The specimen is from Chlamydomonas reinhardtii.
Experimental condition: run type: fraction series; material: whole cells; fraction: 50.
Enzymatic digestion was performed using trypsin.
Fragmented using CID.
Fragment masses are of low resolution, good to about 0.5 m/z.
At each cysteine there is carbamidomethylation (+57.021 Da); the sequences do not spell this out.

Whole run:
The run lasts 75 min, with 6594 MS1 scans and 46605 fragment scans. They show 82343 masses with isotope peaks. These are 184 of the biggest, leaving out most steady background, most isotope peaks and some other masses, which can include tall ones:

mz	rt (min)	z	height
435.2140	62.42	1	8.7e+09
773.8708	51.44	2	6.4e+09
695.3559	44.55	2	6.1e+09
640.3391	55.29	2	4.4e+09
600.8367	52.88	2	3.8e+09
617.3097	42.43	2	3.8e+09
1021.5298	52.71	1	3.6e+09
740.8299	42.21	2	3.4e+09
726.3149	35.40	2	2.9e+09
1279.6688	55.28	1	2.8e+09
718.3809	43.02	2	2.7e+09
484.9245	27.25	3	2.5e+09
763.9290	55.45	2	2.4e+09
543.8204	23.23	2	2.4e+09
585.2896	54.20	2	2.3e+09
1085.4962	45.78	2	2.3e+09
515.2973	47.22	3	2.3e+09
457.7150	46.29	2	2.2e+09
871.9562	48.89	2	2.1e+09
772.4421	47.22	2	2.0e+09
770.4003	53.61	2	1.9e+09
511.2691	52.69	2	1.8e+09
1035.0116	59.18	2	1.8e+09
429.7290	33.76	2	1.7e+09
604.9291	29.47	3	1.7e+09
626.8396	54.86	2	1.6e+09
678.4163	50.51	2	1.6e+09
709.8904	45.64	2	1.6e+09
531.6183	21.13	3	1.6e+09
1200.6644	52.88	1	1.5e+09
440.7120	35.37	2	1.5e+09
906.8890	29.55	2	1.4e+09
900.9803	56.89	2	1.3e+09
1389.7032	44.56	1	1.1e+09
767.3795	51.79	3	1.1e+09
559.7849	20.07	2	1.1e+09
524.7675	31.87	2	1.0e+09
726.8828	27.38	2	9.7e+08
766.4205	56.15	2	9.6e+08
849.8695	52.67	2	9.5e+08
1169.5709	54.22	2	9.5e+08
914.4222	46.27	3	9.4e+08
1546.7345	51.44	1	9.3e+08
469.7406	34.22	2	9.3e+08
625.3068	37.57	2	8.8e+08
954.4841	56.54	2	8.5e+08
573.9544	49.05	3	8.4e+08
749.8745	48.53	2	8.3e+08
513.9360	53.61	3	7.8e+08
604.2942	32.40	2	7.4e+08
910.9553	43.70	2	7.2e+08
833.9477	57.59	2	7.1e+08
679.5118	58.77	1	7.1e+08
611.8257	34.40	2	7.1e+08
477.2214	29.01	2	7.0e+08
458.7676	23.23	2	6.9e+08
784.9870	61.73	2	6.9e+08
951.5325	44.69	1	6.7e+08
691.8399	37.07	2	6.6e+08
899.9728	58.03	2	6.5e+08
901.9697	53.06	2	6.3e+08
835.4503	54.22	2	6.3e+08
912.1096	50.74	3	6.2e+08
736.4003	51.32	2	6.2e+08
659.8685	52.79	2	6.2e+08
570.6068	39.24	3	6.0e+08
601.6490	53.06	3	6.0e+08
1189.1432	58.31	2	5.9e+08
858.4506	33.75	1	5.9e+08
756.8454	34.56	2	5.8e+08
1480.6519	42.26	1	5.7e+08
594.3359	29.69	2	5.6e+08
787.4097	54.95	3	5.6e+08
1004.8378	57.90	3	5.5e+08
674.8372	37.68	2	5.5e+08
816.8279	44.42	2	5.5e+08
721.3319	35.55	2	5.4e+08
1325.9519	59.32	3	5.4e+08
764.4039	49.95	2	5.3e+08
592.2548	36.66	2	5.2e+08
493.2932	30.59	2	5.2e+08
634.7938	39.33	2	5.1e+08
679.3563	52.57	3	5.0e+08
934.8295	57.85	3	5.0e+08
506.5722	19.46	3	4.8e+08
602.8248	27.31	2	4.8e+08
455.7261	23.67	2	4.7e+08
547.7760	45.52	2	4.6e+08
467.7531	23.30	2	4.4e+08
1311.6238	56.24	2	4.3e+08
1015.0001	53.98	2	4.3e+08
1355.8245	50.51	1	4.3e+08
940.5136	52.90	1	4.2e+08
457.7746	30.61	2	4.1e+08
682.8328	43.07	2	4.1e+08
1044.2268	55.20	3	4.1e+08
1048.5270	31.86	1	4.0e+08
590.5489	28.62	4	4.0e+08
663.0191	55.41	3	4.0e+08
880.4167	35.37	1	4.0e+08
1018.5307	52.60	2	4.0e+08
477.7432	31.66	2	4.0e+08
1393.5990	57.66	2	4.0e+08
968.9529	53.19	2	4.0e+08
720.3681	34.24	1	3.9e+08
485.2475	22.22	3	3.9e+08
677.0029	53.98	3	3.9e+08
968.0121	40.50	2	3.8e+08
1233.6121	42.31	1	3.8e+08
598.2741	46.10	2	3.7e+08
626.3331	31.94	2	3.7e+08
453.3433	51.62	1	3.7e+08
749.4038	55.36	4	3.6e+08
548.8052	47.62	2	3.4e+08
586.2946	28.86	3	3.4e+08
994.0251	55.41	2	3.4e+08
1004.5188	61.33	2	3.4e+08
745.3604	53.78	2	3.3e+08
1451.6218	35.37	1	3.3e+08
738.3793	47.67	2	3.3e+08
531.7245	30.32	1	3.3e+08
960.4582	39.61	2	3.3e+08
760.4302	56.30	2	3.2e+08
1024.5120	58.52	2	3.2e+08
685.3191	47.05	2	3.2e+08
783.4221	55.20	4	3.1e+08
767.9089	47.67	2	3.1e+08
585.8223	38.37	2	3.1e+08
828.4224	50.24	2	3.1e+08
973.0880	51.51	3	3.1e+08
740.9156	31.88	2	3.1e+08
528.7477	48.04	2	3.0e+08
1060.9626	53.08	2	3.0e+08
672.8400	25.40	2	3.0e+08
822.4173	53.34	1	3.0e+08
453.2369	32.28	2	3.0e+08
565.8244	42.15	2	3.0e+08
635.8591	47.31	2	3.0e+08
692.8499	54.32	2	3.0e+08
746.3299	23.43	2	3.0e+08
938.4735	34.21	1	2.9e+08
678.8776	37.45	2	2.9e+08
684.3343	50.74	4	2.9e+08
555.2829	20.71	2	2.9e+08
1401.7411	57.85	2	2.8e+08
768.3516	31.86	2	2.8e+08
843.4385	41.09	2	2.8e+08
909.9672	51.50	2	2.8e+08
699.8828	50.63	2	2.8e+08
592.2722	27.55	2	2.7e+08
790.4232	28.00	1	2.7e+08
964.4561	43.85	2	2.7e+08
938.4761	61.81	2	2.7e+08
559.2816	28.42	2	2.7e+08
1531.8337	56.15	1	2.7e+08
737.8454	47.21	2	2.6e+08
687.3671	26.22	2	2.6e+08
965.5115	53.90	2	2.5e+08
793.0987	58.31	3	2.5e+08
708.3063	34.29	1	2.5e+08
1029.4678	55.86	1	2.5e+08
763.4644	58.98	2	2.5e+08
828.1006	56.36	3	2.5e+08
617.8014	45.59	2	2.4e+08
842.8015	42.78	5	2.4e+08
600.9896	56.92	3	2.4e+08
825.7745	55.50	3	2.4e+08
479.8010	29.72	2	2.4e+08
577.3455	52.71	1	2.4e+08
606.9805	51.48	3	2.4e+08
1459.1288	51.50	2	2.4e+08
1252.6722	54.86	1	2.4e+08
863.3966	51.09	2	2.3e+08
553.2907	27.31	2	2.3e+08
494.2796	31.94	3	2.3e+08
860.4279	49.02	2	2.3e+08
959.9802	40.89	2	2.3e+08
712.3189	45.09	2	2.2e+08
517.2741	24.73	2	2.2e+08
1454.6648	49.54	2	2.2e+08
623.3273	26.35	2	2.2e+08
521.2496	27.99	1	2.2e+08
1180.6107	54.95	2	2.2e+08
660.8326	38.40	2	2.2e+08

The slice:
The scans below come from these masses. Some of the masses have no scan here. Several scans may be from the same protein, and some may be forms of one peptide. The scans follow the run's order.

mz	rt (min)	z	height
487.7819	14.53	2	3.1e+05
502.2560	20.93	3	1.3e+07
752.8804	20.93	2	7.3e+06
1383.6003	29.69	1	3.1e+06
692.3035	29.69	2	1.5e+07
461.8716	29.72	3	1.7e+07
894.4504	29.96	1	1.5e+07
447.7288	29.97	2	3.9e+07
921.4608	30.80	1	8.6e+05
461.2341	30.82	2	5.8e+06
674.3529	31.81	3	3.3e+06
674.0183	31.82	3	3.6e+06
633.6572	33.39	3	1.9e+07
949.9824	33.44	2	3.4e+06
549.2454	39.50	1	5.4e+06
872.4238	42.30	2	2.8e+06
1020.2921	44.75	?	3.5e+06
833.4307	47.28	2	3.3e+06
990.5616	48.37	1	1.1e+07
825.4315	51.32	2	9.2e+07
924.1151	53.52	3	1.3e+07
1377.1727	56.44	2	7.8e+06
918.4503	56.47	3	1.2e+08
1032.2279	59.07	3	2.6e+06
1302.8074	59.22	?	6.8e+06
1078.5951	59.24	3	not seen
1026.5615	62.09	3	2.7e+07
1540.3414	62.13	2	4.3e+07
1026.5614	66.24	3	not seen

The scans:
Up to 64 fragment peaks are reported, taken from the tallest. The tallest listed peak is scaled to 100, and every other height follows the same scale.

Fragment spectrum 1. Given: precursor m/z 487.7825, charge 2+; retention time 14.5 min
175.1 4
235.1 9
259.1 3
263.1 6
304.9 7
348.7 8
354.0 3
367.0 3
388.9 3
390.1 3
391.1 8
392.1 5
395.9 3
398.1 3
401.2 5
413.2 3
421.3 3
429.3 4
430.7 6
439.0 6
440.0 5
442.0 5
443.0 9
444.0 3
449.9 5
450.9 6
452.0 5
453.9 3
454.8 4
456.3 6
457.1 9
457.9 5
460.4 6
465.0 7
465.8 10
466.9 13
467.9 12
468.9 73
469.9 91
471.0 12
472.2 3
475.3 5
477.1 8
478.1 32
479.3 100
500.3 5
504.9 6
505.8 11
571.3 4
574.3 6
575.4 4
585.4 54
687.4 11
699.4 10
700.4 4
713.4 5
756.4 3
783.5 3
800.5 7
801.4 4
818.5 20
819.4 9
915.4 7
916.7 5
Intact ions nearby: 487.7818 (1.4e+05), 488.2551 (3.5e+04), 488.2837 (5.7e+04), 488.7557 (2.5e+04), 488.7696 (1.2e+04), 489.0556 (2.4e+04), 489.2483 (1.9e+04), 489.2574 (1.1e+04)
Identified fragments: y1 +R (175.1); y4 +AQT (475.3); y5 +V (574.3); y6 +I (687.4); y7 +M (818.5); b3 +RMI (401.2); b4 +V (500.3); b5 +A (571.3); b6 +Q (699.4); b7-NH3 (783.5); precursor-H2O 2+ (479.3); b6 isotope (700.4); y7 isotope (819.4)
Peptide: RMIVAQTR [confident, 99%]
From: pyruvate, phosphate dikinase (CHLRE_17g734548v5, A0A2K3CR97)

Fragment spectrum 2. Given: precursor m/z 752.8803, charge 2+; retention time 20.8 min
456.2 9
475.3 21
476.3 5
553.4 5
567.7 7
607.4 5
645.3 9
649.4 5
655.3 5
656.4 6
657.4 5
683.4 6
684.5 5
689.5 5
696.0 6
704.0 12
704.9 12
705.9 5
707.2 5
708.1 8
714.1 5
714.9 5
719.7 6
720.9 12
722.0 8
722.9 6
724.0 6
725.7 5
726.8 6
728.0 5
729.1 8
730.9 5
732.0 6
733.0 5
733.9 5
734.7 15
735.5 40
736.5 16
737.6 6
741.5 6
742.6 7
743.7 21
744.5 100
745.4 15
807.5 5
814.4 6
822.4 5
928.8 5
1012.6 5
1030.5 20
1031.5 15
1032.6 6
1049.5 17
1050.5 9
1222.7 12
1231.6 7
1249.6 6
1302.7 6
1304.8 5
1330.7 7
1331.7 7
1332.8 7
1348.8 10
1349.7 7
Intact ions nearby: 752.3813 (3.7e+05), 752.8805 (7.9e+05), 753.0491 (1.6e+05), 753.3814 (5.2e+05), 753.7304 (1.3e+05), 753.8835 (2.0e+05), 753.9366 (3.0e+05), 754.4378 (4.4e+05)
Identified fragments: y5 (475.3); y8 +MSE (822.4); y10 +QV (1049.5); y12 +AE (1249.6); y13 +V (1348.8); b4 (456.2); b6 +QV (683.4); b7 +M (814.4); b9 +SE (1030.5); a13 (1302.7); precursor-H2O 2+ (743.7); y5 isotope (476.3); y10 isotope (1050.5); y13 isotope (1349.7)
Peptide: RVAEQVMSESGGVR [confident, 99%]
From: pyruvate, phosphate dikinase (CHLRE_17g734548v5, A0A2K3CR97)

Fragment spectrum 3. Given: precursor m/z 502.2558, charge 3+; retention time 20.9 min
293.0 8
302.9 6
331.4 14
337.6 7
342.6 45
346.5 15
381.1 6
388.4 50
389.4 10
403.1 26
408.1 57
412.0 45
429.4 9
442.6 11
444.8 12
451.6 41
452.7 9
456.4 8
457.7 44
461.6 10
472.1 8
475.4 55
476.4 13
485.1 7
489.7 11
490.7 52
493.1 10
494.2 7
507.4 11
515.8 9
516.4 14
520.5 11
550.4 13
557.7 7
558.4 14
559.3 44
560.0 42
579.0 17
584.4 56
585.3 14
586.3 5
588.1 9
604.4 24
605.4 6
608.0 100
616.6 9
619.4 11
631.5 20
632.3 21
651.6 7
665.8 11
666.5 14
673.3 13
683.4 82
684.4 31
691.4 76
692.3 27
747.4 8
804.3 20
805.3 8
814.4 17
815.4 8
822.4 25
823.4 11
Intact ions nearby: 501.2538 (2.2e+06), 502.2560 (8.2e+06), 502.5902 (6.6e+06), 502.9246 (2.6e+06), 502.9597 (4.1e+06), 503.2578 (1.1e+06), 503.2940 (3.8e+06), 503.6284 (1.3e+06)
Same neutral mass as scan 2, in a different charge state and at about the same time. Recurring here: that scan's b4, b6, b7, y5 and y8.
Identified fragments: y4 (388.4); y5 +S (475.4); y6 +E (604.4); y6 2+ (302.9); y7 +S (691.4); y7 2+ (346.5); y8 +M (822.4); y8 2+ (412.0); y9 2+ +V (461.6); b4 (456.4); b5 +Q (584.4); b6 +V (683.4); b7 +M (814.4); b7 2+ (408.1); b8 2+ +S (451.6); b9 2+ +E (515.8); b10 2+ +S (559.3); b11 2+ +G (588.1); b11-H2O 2+ (579.0); b12 2+ or y12-H2O 2+ (616.6); y4 isotope (389.4); y5 isotope (476.4); b5 isotope (585.3); y6 isotope (605.4); b6 isotope (684.4); y7 isotope (692.3); b7 isotope (815.4); y8 isotope (823.4)
Peptide: RVAEQVMSESGGVR [confident, 99%]
From: pyruvate, phosphate dikinase (CHLRE_17g734548v5, A0A2K3CR97)

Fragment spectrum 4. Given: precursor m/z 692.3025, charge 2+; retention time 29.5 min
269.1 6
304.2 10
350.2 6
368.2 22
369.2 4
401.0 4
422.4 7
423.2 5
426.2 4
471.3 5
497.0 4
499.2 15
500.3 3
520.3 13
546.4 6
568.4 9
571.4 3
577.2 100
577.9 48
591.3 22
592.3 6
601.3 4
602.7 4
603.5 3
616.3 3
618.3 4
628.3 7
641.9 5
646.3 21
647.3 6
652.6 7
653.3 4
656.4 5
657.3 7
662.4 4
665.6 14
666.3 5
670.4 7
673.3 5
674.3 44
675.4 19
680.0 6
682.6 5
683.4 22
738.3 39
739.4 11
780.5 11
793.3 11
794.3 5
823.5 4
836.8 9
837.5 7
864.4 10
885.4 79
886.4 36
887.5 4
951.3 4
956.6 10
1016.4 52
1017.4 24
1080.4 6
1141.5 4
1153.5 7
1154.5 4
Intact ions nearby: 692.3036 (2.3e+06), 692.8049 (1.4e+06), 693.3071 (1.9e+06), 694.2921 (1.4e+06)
Identified fragments: y2 +ER (304.2); y4 +SE (520.3); y5 +A (591.3); y6 +F (738.3); y7 +F (885.4); y8 +M (1016.4); y9 +H (1153.5); y9 2+ (577.2); y10 2+ +E (641.9); b3 +TEH (368.2); b4 +M (499.2); b5 +F (646.3); b6 +F (793.3); b7 +A (864.4); b8 +S (951.3); b9 +E (1080.4); y9-H2O 2+ (568.4); b3-H2O (350.2); b5-H2O (628.3); a4 (471.3); a5 (618.3); precursor-H2O 2+ (683.4); b3 isotope (369.2); b4 isotope (500.3); y5 isotope (592.3); b5 isotope (647.3); y6 isotope (739.4); b6 isotope (794.3); y7 isotope (886.4); y8 isotope (1017.4); y9 isotope (1154.5)
Peptide: TEHMFFASEER [confident, 99%]
From: pyruvate, phosphate dikinase (CHLRE_17g734548v5, A0A2K3CR97)

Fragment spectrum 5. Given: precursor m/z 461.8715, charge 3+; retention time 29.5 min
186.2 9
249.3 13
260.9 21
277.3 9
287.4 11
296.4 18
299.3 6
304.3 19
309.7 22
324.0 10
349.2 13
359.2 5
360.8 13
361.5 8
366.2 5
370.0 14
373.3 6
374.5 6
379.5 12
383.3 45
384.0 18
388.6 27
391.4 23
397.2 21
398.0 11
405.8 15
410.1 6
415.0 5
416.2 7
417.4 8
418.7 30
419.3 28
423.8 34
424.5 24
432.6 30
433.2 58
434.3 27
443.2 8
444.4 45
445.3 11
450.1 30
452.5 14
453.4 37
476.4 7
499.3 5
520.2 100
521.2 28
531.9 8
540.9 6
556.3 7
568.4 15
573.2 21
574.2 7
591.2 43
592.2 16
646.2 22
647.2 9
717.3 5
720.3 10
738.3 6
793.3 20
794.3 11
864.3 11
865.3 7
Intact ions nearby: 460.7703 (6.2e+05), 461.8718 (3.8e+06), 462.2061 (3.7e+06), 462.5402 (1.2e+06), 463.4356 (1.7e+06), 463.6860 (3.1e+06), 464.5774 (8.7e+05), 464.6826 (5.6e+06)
Same neutral mass as scan 4, at another charge and at about the same time. Recurring here: scan 4's b4, b5, b6, b7, y2, y4, y5 and y6.
Identified fragments: y2 +ER (304.3); y3 +E (433.2); y4 +S (520.2); y5 +A (591.2); y5 2+ (296.4); y6 +F (738.3); y6 2+ (370.0); y7 2+ +F (443.2); b4 (499.3); b5 +F (646.2); b5 2+ (324.0); b6 +F (793.3); b6 2+ (397.2); b7 +A (864.3); b7 2+ (432.6); b8 2+ +S (476.4); b9 2+ +E (540.9); y3-NH3 (416.2); b7-H2O 2+ (423.8); b9-H2O 2+ (531.9); y4 isotope (521.2); y5 isotope (592.2); b5 isotope (647.2); b6 isotope (794.3); b7 isotope (865.3)
Peptide: TEHMFFASEER [confident, 99%]
From: pyruvate, phosphate dikinase (CHLRE_17g734548v5, A0A2K3CR97)

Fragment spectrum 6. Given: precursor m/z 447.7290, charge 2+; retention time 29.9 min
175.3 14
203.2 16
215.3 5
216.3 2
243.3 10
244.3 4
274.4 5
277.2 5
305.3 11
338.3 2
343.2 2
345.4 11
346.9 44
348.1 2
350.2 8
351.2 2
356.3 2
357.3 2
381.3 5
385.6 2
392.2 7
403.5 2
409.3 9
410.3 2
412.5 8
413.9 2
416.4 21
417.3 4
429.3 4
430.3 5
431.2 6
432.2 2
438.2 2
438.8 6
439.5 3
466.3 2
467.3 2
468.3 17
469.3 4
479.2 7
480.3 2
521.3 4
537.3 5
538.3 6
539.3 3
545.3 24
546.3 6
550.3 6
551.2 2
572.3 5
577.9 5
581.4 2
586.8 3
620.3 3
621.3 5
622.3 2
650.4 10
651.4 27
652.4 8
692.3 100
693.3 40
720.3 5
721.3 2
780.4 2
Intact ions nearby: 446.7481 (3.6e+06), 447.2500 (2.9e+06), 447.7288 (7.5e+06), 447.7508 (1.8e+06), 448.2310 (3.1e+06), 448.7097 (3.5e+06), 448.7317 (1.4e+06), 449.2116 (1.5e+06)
Identified fragments: y1 +R (175.3); y2 +V (274.4); y3 +A (345.4); y4 +A (416.4); y5 +E (545.3); y6 +F (692.3); y6 2+ (346.9); y7 2+ +M (412.5); b2 +AM (203.2); b3 +F (350.2); b4 +E (479.2); b5 +A (550.3); b6 +A (621.3); b7 +V (720.3); b3 isotope (351.2); y4 isotope (417.3); b4 isotope (480.3); y5 isotope (546.3); b5 isotope (551.2); b6 isotope (622.3); y6 isotope (693.3); b7 isotope (721.3)
Peptide: AMFEAAVR [confident, 99%]
From: pyruvate, phosphate dikinase (CHLRE_17g734548v5, A0A2K3CR97)

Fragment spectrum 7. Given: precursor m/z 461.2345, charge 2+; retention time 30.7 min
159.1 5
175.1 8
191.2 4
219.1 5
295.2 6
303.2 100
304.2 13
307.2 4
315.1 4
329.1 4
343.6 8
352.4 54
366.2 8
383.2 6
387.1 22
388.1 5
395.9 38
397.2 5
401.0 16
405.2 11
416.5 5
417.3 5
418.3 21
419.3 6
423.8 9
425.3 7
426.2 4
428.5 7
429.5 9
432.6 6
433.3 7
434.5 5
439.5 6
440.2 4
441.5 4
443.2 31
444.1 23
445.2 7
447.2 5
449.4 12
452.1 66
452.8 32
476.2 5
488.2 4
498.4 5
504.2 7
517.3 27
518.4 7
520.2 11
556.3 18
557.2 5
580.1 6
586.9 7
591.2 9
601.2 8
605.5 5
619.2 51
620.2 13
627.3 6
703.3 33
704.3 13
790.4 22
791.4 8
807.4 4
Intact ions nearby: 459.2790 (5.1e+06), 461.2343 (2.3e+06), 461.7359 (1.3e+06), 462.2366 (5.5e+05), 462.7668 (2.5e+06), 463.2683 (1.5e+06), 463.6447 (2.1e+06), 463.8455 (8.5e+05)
Identified fragments: y1 +R (175.1); y2 +K (303.2); y3 +D (418.3); y4 +V (517.3); y5 +W (703.3); y5 2+ (352.4); y6 +S (790.4); y6 2+ (395.9); b2 +MS (219.1); b3 +W (405.2); b4 +V (504.2); b5 +D (619.2); b3-H2O (387.1); b5-H2O (601.2); a2 (191.2); a4 (476.2); a5 (591.2); precursor-H2O 2+ (452.1); imm. W (159.1); b3-H2O isotope (388.1); y3 isotope (419.3); y4 isotope (518.4); b5 isotope (620.2); y5 isotope (704.3); y6 isotope (791.4)
Peptide: MSWVDKR [confident, 99%]
From: pyruvate, phosphate dikinase (CHLRE_17g734548v5, A0A2K3CR97)

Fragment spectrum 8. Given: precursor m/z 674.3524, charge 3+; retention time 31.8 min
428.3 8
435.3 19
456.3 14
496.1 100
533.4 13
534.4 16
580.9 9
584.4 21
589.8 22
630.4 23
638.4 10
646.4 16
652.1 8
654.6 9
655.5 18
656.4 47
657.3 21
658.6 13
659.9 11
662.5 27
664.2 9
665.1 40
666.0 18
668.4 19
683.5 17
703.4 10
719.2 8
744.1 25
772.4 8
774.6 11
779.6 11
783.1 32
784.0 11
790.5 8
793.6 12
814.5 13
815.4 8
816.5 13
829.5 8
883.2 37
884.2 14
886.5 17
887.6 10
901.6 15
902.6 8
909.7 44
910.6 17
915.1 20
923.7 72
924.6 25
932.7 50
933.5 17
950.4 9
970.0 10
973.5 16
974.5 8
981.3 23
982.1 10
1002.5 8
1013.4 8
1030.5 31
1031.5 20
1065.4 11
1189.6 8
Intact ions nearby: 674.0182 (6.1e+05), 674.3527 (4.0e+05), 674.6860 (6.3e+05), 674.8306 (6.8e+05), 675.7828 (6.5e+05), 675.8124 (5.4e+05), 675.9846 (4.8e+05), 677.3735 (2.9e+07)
Identified fragments: y3 +PYR (435.3); y4 +V (534.4); y9 2+ (496.1); y13 2+ (719.2); y14 2+ +Q (783.1); y16 2+ +AE (883.2); y17 2+ +V (932.7); b4 (456.3); b5 +Q (584.4); b6 +V (683.5); b7 +M (814.5); b8 +S (901.6); b9 +E (1030.5); b14 2+ (744.1); b15 2+ +V (793.6); b17 2+ +PY (923.7); y7-NH3 (829.5); y8-NH3 (886.5); b9-NH3 (1013.4); a9 (1002.5); precursor-H2O 3+ (668.4); b7 isotope (815.4); y8-NH3 isotope (887.6); b8 isotope (902.6); b9 isotope (1031.5)
Peptide: RVAEQVMSESGGVRVPYR via the M+1 peak [confident, 99%]
From: pyruvate, phosphate dikinase (CHLRE_17g734548v5, A0A2K3CR97)

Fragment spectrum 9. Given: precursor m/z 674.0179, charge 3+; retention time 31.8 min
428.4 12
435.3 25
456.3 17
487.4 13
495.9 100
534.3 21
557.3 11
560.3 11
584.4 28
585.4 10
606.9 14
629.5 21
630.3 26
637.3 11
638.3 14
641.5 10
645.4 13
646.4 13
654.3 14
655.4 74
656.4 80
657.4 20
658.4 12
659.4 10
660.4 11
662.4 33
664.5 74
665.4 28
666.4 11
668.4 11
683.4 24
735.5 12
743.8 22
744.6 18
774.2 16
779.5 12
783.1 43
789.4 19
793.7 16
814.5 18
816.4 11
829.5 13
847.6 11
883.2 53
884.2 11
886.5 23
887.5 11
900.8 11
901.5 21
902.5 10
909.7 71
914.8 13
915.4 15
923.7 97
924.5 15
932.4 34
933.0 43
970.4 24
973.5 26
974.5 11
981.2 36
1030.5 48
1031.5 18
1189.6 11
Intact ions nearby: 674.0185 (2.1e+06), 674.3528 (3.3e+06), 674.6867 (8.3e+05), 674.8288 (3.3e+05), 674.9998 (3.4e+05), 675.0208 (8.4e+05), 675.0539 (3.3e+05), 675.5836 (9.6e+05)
Against scan 2, this peptide measures about 515.29 Da heavier. Shared peaks include scan 2's b4, b6, b7 and b9.
Identified fragments: y3 +PYR (435.3); y4 +V (534.3); y6 +VR (789.4); y9 2+ +SGG (495.9); y10 2+ +E (560.3); y14 2+ (783.1); y15 2+ +E (847.6); y16 2+ +A (883.2); y17 2+ +V (932.4); b4 (456.3); b5 +Q (584.4); b6 +V (683.4); b7 +M (814.5); b8 +S (901.5); b9 +E (1030.5); b15 2+ (793.7); b17 2+ +PY (923.7); y7-NH3 (829.5); y8-NH3 (886.5); b5 isotope (585.4); y8-NH3 isotope (887.5); b8 isotope (902.5); b9 isotope (1031.5)
Peptide: RVAEQVMSESGGVRVPYR [confident, 99%]
From: pyruvate, phosphate dikinase (CHLRE_17g734548v5, A0A2K3CR97)

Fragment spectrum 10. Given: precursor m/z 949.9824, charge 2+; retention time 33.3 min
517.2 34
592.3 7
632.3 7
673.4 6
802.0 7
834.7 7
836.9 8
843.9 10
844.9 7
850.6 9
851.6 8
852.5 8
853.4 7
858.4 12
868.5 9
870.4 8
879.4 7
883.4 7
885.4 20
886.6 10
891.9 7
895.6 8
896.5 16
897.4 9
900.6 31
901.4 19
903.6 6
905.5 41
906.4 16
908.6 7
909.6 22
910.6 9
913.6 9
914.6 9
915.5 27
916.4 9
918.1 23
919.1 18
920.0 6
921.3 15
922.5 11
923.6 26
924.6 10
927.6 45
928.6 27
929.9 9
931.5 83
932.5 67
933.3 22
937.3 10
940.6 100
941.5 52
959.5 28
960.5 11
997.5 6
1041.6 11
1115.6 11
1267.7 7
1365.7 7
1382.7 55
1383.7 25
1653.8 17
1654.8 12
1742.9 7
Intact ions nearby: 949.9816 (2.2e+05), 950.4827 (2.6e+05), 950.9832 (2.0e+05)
Identified fragments: y5 (517.2); y6 +D (632.3); y8 +PE (858.4); y9 +T (959.5); y17 (1742.9); b9 (940.6); b10 +T (1041.6); b12 +PE (1267.7); b13 +D (1382.7); b16 +AAE (1653.8); b9-NH3 (923.6); b13-NH3 (1365.7); b9-NH3 isotope (924.6); y9 isotope (960.5); b13 isotope (1383.7); b16 isotope (1654.8)
Peptide: RLGVLTNADTPEDAAEAR [fairly confident, 90%]
From: pyruvate, phosphate dikinase (CHLRE_17g734548v5, A0A2K3CR97)

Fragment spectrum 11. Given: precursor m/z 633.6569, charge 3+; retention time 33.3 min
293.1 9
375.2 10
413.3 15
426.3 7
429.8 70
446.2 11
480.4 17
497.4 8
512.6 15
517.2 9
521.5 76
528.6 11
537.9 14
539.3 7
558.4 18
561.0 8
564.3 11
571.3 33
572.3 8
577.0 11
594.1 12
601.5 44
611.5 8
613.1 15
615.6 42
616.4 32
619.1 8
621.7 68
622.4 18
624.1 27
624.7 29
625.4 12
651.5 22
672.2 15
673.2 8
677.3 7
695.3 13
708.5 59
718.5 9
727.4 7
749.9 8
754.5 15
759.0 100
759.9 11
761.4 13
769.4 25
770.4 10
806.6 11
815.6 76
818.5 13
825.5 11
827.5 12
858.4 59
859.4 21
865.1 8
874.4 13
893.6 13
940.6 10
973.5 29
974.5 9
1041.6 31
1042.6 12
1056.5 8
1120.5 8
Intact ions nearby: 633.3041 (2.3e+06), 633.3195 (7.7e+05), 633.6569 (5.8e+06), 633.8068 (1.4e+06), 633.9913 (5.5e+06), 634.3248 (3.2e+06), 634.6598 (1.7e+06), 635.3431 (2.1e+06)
The same neutral mass as scan 10, in a different charge state and at about the same time. Recurring here: that scan's b9, b10, y5 and y8.
Identified fragments: y3 +EAR (375.2); y4 +A (446.2); y5 +A (517.2); y7 +ED (761.4); y8 +P (858.4); y8 2+ (429.8); y9 2+ +T (480.4); y10 2+ +D (537.9); y16 2+ (815.6); b4 (426.3); b5 +L (539.3); b7 +TN (754.5); b8 +A (825.5); b8 2+ (413.3); b9 +D (940.6); b10 +T (1041.6); b10 2+ (521.5); b14 2+ (727.4); b16 2+ +AE (827.5); y10-H2O (1056.5); b6-H2O (622.4); b11-H2O 2+ (561.0); b14-H2O 2+ (718.5); b16-H2O 2+ (818.5); y8 isotope (859.4); b10 isotope (1042.6)
Peptide: RLGVLTNADTPEDAAEAR [confident, 99%]
From: pyruvate, phosphate dikinase (CHLRE_17g734548v5, A0A2K3CR97)

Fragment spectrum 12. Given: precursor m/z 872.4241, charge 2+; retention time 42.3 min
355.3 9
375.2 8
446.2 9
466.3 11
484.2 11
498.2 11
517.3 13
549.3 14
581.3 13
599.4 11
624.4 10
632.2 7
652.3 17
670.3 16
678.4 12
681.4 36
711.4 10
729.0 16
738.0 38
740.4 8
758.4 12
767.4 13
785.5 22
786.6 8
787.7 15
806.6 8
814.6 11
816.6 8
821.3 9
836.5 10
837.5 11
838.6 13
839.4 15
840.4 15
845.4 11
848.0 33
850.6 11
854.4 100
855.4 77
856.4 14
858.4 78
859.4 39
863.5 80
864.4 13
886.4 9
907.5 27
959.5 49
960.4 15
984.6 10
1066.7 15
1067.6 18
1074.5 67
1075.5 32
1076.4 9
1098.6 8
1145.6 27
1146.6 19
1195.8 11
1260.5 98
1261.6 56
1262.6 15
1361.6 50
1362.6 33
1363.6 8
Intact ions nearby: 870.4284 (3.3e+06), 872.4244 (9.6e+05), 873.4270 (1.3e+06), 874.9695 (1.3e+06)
Relative to scan 11, the neutral mass is about 155.12 Da lighter. Shared peaks include scan 11's y3, y4, y5 and y8. Shifted by that mass, divided by the ion's charge: scan 11's b7 to 599.4 (b6 here), b8 to 670.3 (b7 here), b9 to 785.5 (b8 here), b10 to 886.4 (b9 here), y16 2+ to 738.0 (y14 2+ here).
Identified fragments: y3 +EAR (375.2); y4 +A (446.2); y5 +A (517.3); y6 +D (632.2); y8 +PE (858.4); y9 +T (959.5); y10 +D (1074.5); y11 +A (1145.6); y12 +N[Deamidated] (1260.5); y13 +T (1361.6); y13 2+ (681.4); y14 2+ +L (738.0); b5 (484.2); b6 +N[Deamidated] (599.4); b7 +A (670.3); b8 +D (785.5); b9 +T (886.4); y8-H2O (840.4); b5-H2O (466.3); b6-H2O (581.3); b7-H2O (652.3); b8-H2O (767.4); a4 (355.3); precursor-H2O 2+ (863.5); b8 isotope (786.6); y8 isotope (859.4); y9 isotope (960.4); y10 isotope (1075.5); y11 isotope (1146.6); y12 isotope (1261.6); y13 isotope (1362.6)
Peptide: LGVLTN[Deamidated]ADTPEDAAEAR [confident, 99%]
From: pyruvate, phosphate dikinase (CHLRE_17g734548v5, A0A2K3CR97)

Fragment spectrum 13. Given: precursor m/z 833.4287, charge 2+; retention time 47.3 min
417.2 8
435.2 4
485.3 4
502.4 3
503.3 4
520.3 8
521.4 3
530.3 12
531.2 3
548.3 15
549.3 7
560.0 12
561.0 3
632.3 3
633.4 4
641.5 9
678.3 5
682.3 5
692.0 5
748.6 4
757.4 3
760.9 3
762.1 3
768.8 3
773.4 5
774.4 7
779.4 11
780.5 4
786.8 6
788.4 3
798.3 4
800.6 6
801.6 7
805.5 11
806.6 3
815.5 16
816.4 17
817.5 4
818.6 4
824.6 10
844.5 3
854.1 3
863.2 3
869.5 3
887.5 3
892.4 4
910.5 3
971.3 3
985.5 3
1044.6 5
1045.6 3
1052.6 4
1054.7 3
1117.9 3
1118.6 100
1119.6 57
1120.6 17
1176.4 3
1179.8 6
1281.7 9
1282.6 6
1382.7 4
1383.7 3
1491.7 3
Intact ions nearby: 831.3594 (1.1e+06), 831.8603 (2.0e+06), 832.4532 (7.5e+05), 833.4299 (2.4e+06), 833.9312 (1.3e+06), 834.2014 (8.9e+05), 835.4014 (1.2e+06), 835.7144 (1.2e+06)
Identified fragments: y4 (549.3); y5 +E (678.3); y6 +T (779.4); y7 +I (892.4); y9 +PE (1118.6); y9 2+ (560.0); y10 +Y (1281.7); y10 2+ (641.5); y11 +T (1382.7); b5 (548.3); b7 +PE (774.4); b8 +I (887.5); b13 (1491.7); b5-H2O (530.3); b8-H2O (869.5); a5 (520.3); precursor-H2O 2+ (824.6); y6 isotope (780.5); y9 isotope (1119.6); y10 isotope (1282.6); y11 isotope (1383.7)
Peptide: LGITYPEITEM[Oxidation]QVR [confident, 99%]
From: pyruvate, phosphate dikinase (CHLRE_17g734548v5, A0A2K3CR97)

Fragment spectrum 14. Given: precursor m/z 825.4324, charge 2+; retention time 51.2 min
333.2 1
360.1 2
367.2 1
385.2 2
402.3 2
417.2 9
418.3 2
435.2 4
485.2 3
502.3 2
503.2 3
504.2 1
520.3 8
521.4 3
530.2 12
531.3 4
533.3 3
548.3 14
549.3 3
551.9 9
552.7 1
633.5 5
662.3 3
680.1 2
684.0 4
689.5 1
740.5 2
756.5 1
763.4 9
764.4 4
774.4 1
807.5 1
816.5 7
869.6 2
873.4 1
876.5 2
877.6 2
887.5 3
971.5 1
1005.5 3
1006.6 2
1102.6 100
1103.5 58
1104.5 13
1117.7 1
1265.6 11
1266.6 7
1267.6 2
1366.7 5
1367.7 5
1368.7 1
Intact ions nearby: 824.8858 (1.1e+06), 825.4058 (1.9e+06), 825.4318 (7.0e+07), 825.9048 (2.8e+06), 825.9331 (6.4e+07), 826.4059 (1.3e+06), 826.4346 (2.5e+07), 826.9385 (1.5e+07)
Against scan 13, the neutral mass is about 15.99 Da lighter. Recurring here: scan 13's b5, b7 and b8. Shifted by that mass: that scan's y4 to 533.3, y5 to 662.3, y6 to 763.4, y7 to 876.5, y9 to 1102.6.
Identified fragments: y3 +QVR (402.3); y4 +M (533.3); y5 +E (662.3); y6 +T (763.4); y7 +I (876.5); y8 +E (1005.5); y8 2+ (503.2); y9 +P (1102.6); y9 2+ (551.9); y10 +Y (1265.6); y10 2+ (633.5); y11 +T (1366.7); y11 2+ (684.0); b5 (548.3); b7 +PE (774.4); b8 +I (887.5); b4-H2O (367.2); b5-H2O (530.2); b7-H2O (756.5); a5 (520.3); precursor-H2O 2+ (816.5); b5 isotope (549.3); y6 isotope (764.4); y7 isotope (877.6); y8 isotope (1006.6); y9 isotope (1103.5); y10 isotope (1266.6); y11 isotope (1367.7)
Peptide: LGITYPEITEMQVR [confident, 99%]
From: pyruvate, phosphate dikinase (CHLRE_17g734548v5, A0A2K3CR97)

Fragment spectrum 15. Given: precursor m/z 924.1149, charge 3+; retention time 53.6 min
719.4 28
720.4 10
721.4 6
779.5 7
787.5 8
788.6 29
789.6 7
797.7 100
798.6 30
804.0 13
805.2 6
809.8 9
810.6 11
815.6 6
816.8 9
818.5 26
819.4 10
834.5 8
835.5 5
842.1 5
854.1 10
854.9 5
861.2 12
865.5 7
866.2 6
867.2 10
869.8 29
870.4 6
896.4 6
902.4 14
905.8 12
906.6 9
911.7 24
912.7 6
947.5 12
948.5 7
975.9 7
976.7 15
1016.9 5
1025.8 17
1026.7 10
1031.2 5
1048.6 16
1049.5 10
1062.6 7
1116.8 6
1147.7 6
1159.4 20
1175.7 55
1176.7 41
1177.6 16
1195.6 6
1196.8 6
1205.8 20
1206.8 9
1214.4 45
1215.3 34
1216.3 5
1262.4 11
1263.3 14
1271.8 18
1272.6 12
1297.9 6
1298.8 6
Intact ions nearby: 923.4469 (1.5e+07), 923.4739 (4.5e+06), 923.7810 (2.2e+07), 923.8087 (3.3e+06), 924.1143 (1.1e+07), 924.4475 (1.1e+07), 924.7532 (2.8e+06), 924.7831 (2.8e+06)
Identified fragments: y6 (719.4); y7 +V (818.5); y8 +E (947.5); y9 +T (1048.6); y10 +M[Oxidation] (1195.6); y14 2+ (797.7); y15 2+ +L (854.1); y21 2+ (1214.4); y22 2+ +D (1271.8); b9 (1062.6); b10 +L (1175.7); b14 2+ (787.5); b15 2+ +M[Oxidation] (861.2); b16 2+ +T (911.7); b18 2+ +EV (1025.8); b21 2+ +CEA (1205.8); b22 2+ +L (1262.4); b23 2+ +A (1297.9); a10 (1147.7); y6 isotope (720.4); y7 isotope (819.4); y8 isotope (948.5); y9 isotope (1049.5); b10 isotope (1176.7)
Peptide: LLDPPLHEFLPDGEM[Oxidation]TEVCEALAR via the M+2 peak [confident, 99%]
From: pyruvate, phosphate dikinase (CHLRE_17g734548v5, A0A2K3CR97)

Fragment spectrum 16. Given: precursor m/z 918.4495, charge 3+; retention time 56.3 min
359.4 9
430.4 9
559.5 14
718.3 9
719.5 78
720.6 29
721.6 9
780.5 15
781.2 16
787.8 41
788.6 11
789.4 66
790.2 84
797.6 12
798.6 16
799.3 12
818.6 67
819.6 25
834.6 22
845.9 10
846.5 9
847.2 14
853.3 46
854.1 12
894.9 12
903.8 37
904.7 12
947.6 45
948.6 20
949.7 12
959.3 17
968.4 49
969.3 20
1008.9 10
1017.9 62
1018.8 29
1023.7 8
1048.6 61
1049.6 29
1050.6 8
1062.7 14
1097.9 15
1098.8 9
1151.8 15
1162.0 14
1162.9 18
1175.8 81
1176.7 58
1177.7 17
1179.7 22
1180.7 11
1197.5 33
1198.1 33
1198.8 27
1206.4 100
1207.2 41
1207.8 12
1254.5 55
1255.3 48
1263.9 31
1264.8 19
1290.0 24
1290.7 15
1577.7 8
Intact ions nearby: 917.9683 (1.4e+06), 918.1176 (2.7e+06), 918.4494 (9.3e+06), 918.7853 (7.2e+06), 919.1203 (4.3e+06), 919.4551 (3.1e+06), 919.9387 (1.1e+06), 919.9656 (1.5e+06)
Identified fragments: y3 +LAR (359.4); y4 +A (430.4); y5 +E (559.5); y6 +C (719.5); y7 +V (818.6); y8 +E (947.6); y9 +T (1048.6); y10 +M (1179.7); y14 (1577.7); y14 2+ (789.4); y15 2+ +L (845.9); y21 2+ (1206.4); y22 2+ +D (1263.9); b9 (1062.7); b10 +L (1175.8); b14 2+ (787.8); b15 2+ +M (853.3); b16 2+ +T (903.8); b17 2+ +E (968.4); b18 2+ +V (1017.9); b19 2+ +C (1097.9); b21 2+ +EA (1197.5); b22 2+ +L (1254.5); b23 2+ +A (1290.0); y11-H2O (1290.7); y14-H2O 2+ (780.5); b17-H2O 2+ (959.3); y6 isotope (720.6); y7 isotope (819.6); y8 isotope (948.6); y9 isotope (1049.6); b10 isotope (1176.7); y10 isotope (1180.7)
Peptide: LLDPPLHEFLPDGEMTEVCEALAR via the M+1 peak [confident, 99%]
From: pyruvate, phosphate dikinase (CHLRE_17g734548v5, A0A2K3CR97)

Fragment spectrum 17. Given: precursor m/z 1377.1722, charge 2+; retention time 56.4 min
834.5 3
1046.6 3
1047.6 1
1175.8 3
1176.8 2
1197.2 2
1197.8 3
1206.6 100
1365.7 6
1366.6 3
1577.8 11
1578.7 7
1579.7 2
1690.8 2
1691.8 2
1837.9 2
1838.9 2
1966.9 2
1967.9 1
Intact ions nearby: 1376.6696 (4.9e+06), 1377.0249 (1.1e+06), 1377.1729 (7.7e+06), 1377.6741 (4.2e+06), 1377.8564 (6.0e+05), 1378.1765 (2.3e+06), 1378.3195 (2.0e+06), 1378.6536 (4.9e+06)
Identified fragments: y12 (1365.7); y14 +PD (1577.8); y15 +L (1690.8); y16 +F (1837.9); y17 +E (1966.9); y21 2+ (1206.6); b10 (1175.8); b10 isotope (1176.8); y12 isotope (1366.6); y14 isotope (1578.7); y15 isotope (1691.8); y16 isotope (1838.9); y17 isotope (1967.9)
Peptide: LLDPPLHEFLPDGEMTEVCEALAR via the M+1 peak [fairly confident, 90%]
From: pyruvate, phosphate dikinase (CHLRE_17g734548v5, A0A2K3CR97)

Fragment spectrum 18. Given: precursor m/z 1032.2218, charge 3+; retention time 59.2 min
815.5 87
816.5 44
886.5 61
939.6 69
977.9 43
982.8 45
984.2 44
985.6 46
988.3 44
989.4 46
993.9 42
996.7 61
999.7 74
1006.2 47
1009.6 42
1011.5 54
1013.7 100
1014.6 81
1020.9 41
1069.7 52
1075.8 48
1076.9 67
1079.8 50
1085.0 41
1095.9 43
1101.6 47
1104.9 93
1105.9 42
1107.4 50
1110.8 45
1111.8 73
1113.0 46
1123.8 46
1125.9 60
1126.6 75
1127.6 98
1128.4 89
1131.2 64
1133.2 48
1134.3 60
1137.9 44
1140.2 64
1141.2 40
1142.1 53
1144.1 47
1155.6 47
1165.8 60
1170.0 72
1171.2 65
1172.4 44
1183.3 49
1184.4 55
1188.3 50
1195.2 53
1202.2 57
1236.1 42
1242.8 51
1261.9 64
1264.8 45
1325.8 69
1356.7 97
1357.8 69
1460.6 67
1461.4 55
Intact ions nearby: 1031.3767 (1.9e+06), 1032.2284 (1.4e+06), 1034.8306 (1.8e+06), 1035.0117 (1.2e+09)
Identified fragments: y7 (815.5); y8 +A (886.5); y9 +L (999.7); b11 (1011.5); b14 +VM[Oxidation]V (1356.7); b23 2+ (1104.9); b24 2+ +A (1140.2); b27 2+ +NQE (1325.8); y7 isotope (816.5); b14 isotope (1357.8)
Peptide: VLAGGSAVQLDVM[Oxidation]VPLVGTAAELANQEGLVR via the M+1 peak [tentative, 45%]; else VLAGGSAVQ[Deamidated]LDVM[Oxidation]VPLVGTAAELANQEGLVR [doubtful, 15%]
Deamidation and a 13C precursor both add about 1 Da.
From: pyruvate, phosphate dikinase (CHLRE_17g734548v5, A0A2K3CR97), if the peptide is right

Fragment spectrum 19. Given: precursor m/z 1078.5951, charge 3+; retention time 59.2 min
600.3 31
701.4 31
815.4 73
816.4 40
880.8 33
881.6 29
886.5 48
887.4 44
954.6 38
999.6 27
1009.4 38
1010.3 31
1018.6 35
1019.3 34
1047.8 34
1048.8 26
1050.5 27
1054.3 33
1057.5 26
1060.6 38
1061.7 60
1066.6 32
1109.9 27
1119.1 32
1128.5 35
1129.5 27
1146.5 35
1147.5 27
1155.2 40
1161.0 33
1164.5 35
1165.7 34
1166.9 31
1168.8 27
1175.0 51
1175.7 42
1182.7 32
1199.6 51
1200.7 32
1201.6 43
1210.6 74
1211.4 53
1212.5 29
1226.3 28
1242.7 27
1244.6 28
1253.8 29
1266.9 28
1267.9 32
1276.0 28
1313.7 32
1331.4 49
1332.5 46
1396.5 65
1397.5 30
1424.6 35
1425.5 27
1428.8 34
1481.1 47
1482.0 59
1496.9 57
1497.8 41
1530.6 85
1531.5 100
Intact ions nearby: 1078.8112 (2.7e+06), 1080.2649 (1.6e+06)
Identified fragments: y6 (701.4); y7 +N (815.4); y8 +A (886.5); y9 +L (999.6); y10 +E (1128.5); y11 +A (1199.6); y14 +GTA (1428.8); b15 (1496.9); b24 2+ (1175.0); b25 2+ +A (1210.6); b27 2+ +NQ (1331.4); b29 2+ +EG (1424.6); b30 2+ +L (1481.1); b31 2+ +V (1530.6); b13 or b26 2+ (1266.9); y7 isotope (816.4); y10 isotope (1129.5); y11 isotope (1200.7); b15 isotope (1497.8)
Peptide: RVLAGGSAVQLDVMVPLVGTAAELANQEGLVR [fairly confident, 90%]
From: pyruvate, phosphate dikinase (CHLRE_17g734548v5, A0A2K3CR97)

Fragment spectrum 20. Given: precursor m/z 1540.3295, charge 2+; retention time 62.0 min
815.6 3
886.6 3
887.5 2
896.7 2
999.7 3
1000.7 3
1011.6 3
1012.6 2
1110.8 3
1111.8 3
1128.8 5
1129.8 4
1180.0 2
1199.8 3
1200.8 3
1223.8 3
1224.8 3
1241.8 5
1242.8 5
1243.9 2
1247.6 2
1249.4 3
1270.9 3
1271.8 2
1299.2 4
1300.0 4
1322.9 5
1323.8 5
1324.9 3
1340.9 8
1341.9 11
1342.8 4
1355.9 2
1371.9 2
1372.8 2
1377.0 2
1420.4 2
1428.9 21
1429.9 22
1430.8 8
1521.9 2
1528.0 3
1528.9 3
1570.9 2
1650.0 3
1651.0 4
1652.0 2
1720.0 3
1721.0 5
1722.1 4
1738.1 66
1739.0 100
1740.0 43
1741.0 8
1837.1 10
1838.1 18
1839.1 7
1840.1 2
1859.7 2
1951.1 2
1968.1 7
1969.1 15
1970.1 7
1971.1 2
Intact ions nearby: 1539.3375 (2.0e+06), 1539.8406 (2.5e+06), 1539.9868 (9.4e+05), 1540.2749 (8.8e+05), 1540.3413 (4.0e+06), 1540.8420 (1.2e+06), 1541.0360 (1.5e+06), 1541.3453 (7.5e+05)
Identified fragments: y8 (887.5); y13 (1372.8); y14 +G (1429.9); y17 +PLV (1739.0); y18 +V (1838.1); y19 +M (1969.1); b10 (896.7); b11 +D (1011.6); b12 +V (1110.8); b13 +M (1241.8); b14 +V (1340.9); b17 +PLV (1650.0); y10-H2O (1111.8); y17-H2O (1721.0); y19-H2O (1951.1); b13-H2O (1223.8); b14-H2O (1322.9); b14-NH3 (1323.8); b11 isotope (1012.6); b13 isotope (1242.8); b14-NH3 isotope (1324.9); y14 isotope (1430.8); y17 isotope (1740.0); y18 isotope (1839.1); y19 isotope (1970.1)
Peptide: VLAGGSAVQLDVMVPLVGTAAELAN[Deamidated]QEGLVR via the M+1 peak [leaning, 65%]; else VLAGGSAVQLDVMVPLVGTAAELANQ[Deamidated]EGLVR via the M+1 peak [doubtful, 20%]; else VLAGGSAVQ[Deamidated]LDVMVPLVGTAAELANQEGLVR via the M+1 peak [doubtful, 5%]
From: pyruvate, phosphate dikinase (CHLRE_17g734548v5, A0A2K3CR97)

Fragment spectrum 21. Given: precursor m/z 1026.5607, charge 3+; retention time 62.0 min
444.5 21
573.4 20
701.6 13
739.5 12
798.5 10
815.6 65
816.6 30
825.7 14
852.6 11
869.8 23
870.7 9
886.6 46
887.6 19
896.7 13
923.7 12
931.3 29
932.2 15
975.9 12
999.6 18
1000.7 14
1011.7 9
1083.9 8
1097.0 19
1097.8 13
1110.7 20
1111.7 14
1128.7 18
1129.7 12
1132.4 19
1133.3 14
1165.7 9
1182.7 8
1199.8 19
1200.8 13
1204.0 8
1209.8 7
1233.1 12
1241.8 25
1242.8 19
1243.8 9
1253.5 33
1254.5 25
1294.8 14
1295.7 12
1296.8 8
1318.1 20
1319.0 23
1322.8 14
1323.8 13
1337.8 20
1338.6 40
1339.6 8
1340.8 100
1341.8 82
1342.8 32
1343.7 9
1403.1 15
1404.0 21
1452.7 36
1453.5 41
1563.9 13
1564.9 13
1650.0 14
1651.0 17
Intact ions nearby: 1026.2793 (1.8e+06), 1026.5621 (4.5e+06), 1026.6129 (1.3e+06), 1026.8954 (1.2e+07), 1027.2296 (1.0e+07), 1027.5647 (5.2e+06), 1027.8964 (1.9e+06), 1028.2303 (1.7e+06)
Compared with scan 19, the neutral mass is about 156.10 Da lighter. Shared peaks include that scan's y6, y7, y8, y9, y10 and y11. Shifted by that mass, divided by the ion's charge: that scan's b24 2+ to 1097.0 (b23 2+ here), b25 2+ to 1132.4 (b24 2+ here), b27 2+ to 1253.5 (b26 2+ here), b30 2+ to 1403.1 (b29 2+ here), b31 2+ to 1452.7 (b30 2+ here).
Identified fragments: y4 (444.5); y5 +E (573.4); y6 +Q (701.6); y7 +N (815.6); y8 +A (886.6); y9 +L (999.6); y10 +E (1128.7); y11 +A (1199.8); y17 2+ (869.8); b10 (896.7); b11 +D (1011.7); b12 +V (1110.7); b13 +M (1241.8); b17 (1650.0); b17 2+ (825.7); b23 2+ (1097.0); b24 2+ +A (1132.4); b26 2+ +NQ (1253.5); b27 2+ +E (1318.1); b29 2+ +GL (1403.1); b30 2+ +V (1452.7); y7-NH3 (798.5); y11-NH3 (1182.7); y23-NH3 2+ (1204.0); b14-H2O (1322.8); b20-H2O 2+ (931.3); b21 2+ or y19-H2O 2+ (975.9); b14 or y26 2+ (1340.8); y7 isotope (816.6); y8 isotope (887.6); y9 isotope (1000.7); y10 isotope (1129.7); y11 isotope (1200.8); b13 isotope (1242.8); b17 isotope (1651.0)
Peptide: VLAGGSAVQLDVMVPLVGTAAELANQEGLVR [confident, 99%]
From: pyruvate, phosphate dikinase (CHLRE_17g734548v5, A0A2K3CR97)

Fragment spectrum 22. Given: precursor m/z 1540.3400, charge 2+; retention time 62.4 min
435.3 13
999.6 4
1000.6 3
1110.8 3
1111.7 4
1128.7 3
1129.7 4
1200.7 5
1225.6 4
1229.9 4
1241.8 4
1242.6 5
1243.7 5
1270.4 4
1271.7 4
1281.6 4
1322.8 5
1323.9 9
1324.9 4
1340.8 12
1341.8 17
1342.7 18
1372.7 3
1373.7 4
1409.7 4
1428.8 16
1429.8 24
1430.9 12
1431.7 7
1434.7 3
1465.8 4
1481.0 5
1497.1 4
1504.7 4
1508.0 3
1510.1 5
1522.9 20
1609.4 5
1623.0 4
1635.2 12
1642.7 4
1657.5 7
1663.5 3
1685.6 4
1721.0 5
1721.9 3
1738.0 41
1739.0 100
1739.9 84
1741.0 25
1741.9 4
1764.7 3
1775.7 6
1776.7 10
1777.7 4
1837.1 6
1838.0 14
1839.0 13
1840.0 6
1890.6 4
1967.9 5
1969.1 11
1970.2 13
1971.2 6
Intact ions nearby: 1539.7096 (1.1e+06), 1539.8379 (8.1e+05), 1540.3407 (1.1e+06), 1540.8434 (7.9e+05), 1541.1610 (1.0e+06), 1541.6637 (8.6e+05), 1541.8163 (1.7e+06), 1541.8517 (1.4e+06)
Identified fragments: y10 (1129.7); y11 +A (1200.7); y12 +A (1271.7); y13 +T (1372.7); y14 +G (1429.8); y17 +PLV (1739.0); y18 +V (1838.0); y19 +M (1969.1); b12 (1110.8); b13 +M (1241.8); b14 +V (1340.8); y10-H2O (1111.7); y17-H2O (1721.0); b14-H2O (1322.8); b14-NH3 (1323.9); a15 (1409.7); a16 (1522.9); b14-NH3 isotope (1324.9); y14 isotope (1430.9); y17 isotope (1739.9); y18 isotope (1839.0); y19 isotope (1970.2)
Peptide: VLAGGSAVQLDVMVPLVGTAAELAN[Deamidated]QEGLVR via the M+1 peak [leaning, 70%]; else VLAGGSAVQLDVMVPLVGTAAELANQ[Deamidated]EGLVR via the M+1 peak [doubtful, 15%]
From: pyruvate, phosphate dikinase (CHLRE_17g734548v5, A0A2K3CR97)

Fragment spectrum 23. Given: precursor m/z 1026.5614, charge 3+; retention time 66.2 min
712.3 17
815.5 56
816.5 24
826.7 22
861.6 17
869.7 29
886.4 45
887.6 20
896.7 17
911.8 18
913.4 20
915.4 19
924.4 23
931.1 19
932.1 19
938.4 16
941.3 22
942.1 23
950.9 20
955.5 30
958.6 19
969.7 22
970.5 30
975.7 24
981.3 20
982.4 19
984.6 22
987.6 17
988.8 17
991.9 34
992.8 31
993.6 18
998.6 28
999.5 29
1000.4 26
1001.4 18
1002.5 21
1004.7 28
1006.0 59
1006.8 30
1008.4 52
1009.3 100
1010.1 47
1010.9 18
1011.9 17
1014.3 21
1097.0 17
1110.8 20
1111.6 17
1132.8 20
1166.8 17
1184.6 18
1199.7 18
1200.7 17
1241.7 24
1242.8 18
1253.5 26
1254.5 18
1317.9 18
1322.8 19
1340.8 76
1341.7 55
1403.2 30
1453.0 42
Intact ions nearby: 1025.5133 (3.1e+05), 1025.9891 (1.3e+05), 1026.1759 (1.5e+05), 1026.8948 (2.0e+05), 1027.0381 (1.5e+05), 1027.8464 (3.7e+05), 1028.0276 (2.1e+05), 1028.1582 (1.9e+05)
The same precursor as scan 21, but 4 min later. Recurring here: scan 21's b13, b27 2+, y7, y8, y9, y11 and y17 2+.
Identified fragments: y7 (815.5); y8 +A (886.4); y9 +L (999.5); y11 +AE (1199.7); y17 2+ (869.7); y19 2+ +MV (984.6); b13 (1241.7); b27 2+ (1317.9); b14-H2O (1322.8); b21 2+ or y19-H2O 2+ (975.7); b14 or y26 2+ (1340.8); y7 isotope (816.5); y11 isotope (1200.7); b13 isotope (1242.8)
Peptide: VLAGGSAVQLDVMVPLVGTAAELANQEGLVR [fairly confident, 90%]
From: pyruvate, phosphate dikinase (CHLRE_17g734548v5, A0A2K3CR97)

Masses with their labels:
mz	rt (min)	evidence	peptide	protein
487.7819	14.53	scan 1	RMIVAQTR	pyruvate, phosphate dikinase (A0A2K3CR97)
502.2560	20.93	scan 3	RVAEQVMSESGGVR	pyruvate, phosphate dikinase (A0A2K3CR97)
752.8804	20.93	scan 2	RVAEQVMSESGGVR	pyruvate, phosphate dikinase (A0A2K3CR97)
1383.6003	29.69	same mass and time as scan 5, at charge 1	TEHMFFASEER	pyruvate, phosphate dikinase (A0A2K3CR97)
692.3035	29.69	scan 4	TEHMFFASEER	pyruvate, phosphate dikinase (A0A2K3CR97)
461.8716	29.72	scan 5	TEHMFFASEER	pyruvate, phosphate dikinase (A0A2K3CR97)
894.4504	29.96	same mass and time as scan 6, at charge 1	AMFEAAVR	pyruvate, phosphate dikinase (A0A2K3CR97)
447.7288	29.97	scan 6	AMFEAAVR	pyruvate, phosphate dikinase (A0A2K3CR97)
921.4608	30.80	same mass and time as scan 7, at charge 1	MSWVDKR	pyruvate, phosphate dikinase (A0A2K3CR97)
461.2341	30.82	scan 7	MSWVDKR	pyruvate, phosphate dikinase (A0A2K3CR97)
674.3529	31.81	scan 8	RVAEQVMSESGGVRVPYR via the M+1 peak	pyruvate, phosphate dikinase (A0A2K3CR97)
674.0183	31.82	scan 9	RVAEQVMSESGGVRVPYR	pyruvate, phosphate dikinase (A0A2K3CR97)
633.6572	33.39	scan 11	RLGVLTNADTPEDAAEAR	pyruvate, phosphate dikinase (A0A2K3CR97)
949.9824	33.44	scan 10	RLGVLTNADTPEDAAEAR	pyruvate, phosphate dikinase (A0A2K3CR97)
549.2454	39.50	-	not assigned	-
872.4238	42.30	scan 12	LGVLTN[Deamidated]ADTPEDAAEAR	pyruvate, phosphate dikinase (A0A2K3CR97)
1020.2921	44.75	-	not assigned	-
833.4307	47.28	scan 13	LGITYPEITEM[Oxidation]QVR	pyruvate, phosphate dikinase (A0A2K3CR97)
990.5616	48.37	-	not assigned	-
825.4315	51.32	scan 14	LGITYPEITEMQVR	pyruvate, phosphate dikinase (A0A2K3CR97)
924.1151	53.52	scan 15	LLDPPLHEFLPDGEM[Oxidation]TEVCEALAR via the M+2 peak	pyruvate, phosphate dikinase (A0A2K3CR97)
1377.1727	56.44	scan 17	LLDPPLHEFLPDGEMTEVCEALAR via the M+1 peak	pyruvate, phosphate dikinase (A0A2K3CR97)
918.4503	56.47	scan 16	LLDPPLHEFLPDGEMTEVCEALAR via the M+1 peak	pyruvate, phosphate dikinase (A0A2K3CR97)
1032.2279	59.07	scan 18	VLAGGSAVQLDVM[Oxidation]VPLVGTAAELANQEGLVR via the M+1 peak (only a guess)	pyruvate, phosphate dikinase (A0A2K3CR97), if the peptide is right
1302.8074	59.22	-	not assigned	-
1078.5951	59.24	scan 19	RVLAGGSAVQLDVMVPLVGTAAELANQEGLVR	pyruvate, phosphate dikinase (A0A2K3CR97)
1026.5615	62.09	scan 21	VLAGGSAVQLDVMVPLVGTAAELANQEGLVR	pyruvate, phosphate dikinase (A0A2K3CR97)
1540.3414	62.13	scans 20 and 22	VLAGGSAVQLDVMVPLVGTAAELAN[Deamidated]QEGLVR via the M+1 peak (uncertain)	pyruvate, phosphate dikinase (A0A2K3CR97)
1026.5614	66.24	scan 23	VLAGGSAVQLDVMVPLVGTAAELANQEGLVR	pyruvate, phosphate dikinase (A0A2K3CR97)

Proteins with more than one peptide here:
- Scans 1, 2, 3, 4, 5, 6, 7, 8, 9, 10, 11, 12, 13, 14, 15, 16, 17, 19, 20, 21, 22 and 23: 12 peptides of pyruvate, phosphate dikinase (CHLRE_17g734548v5, A0A2K3CR97). These scans cover residues 607-613, 615-632, 644-654, 660-667, 701-724 and 754-824 of its 967 residues. Scan 18 may belong here too.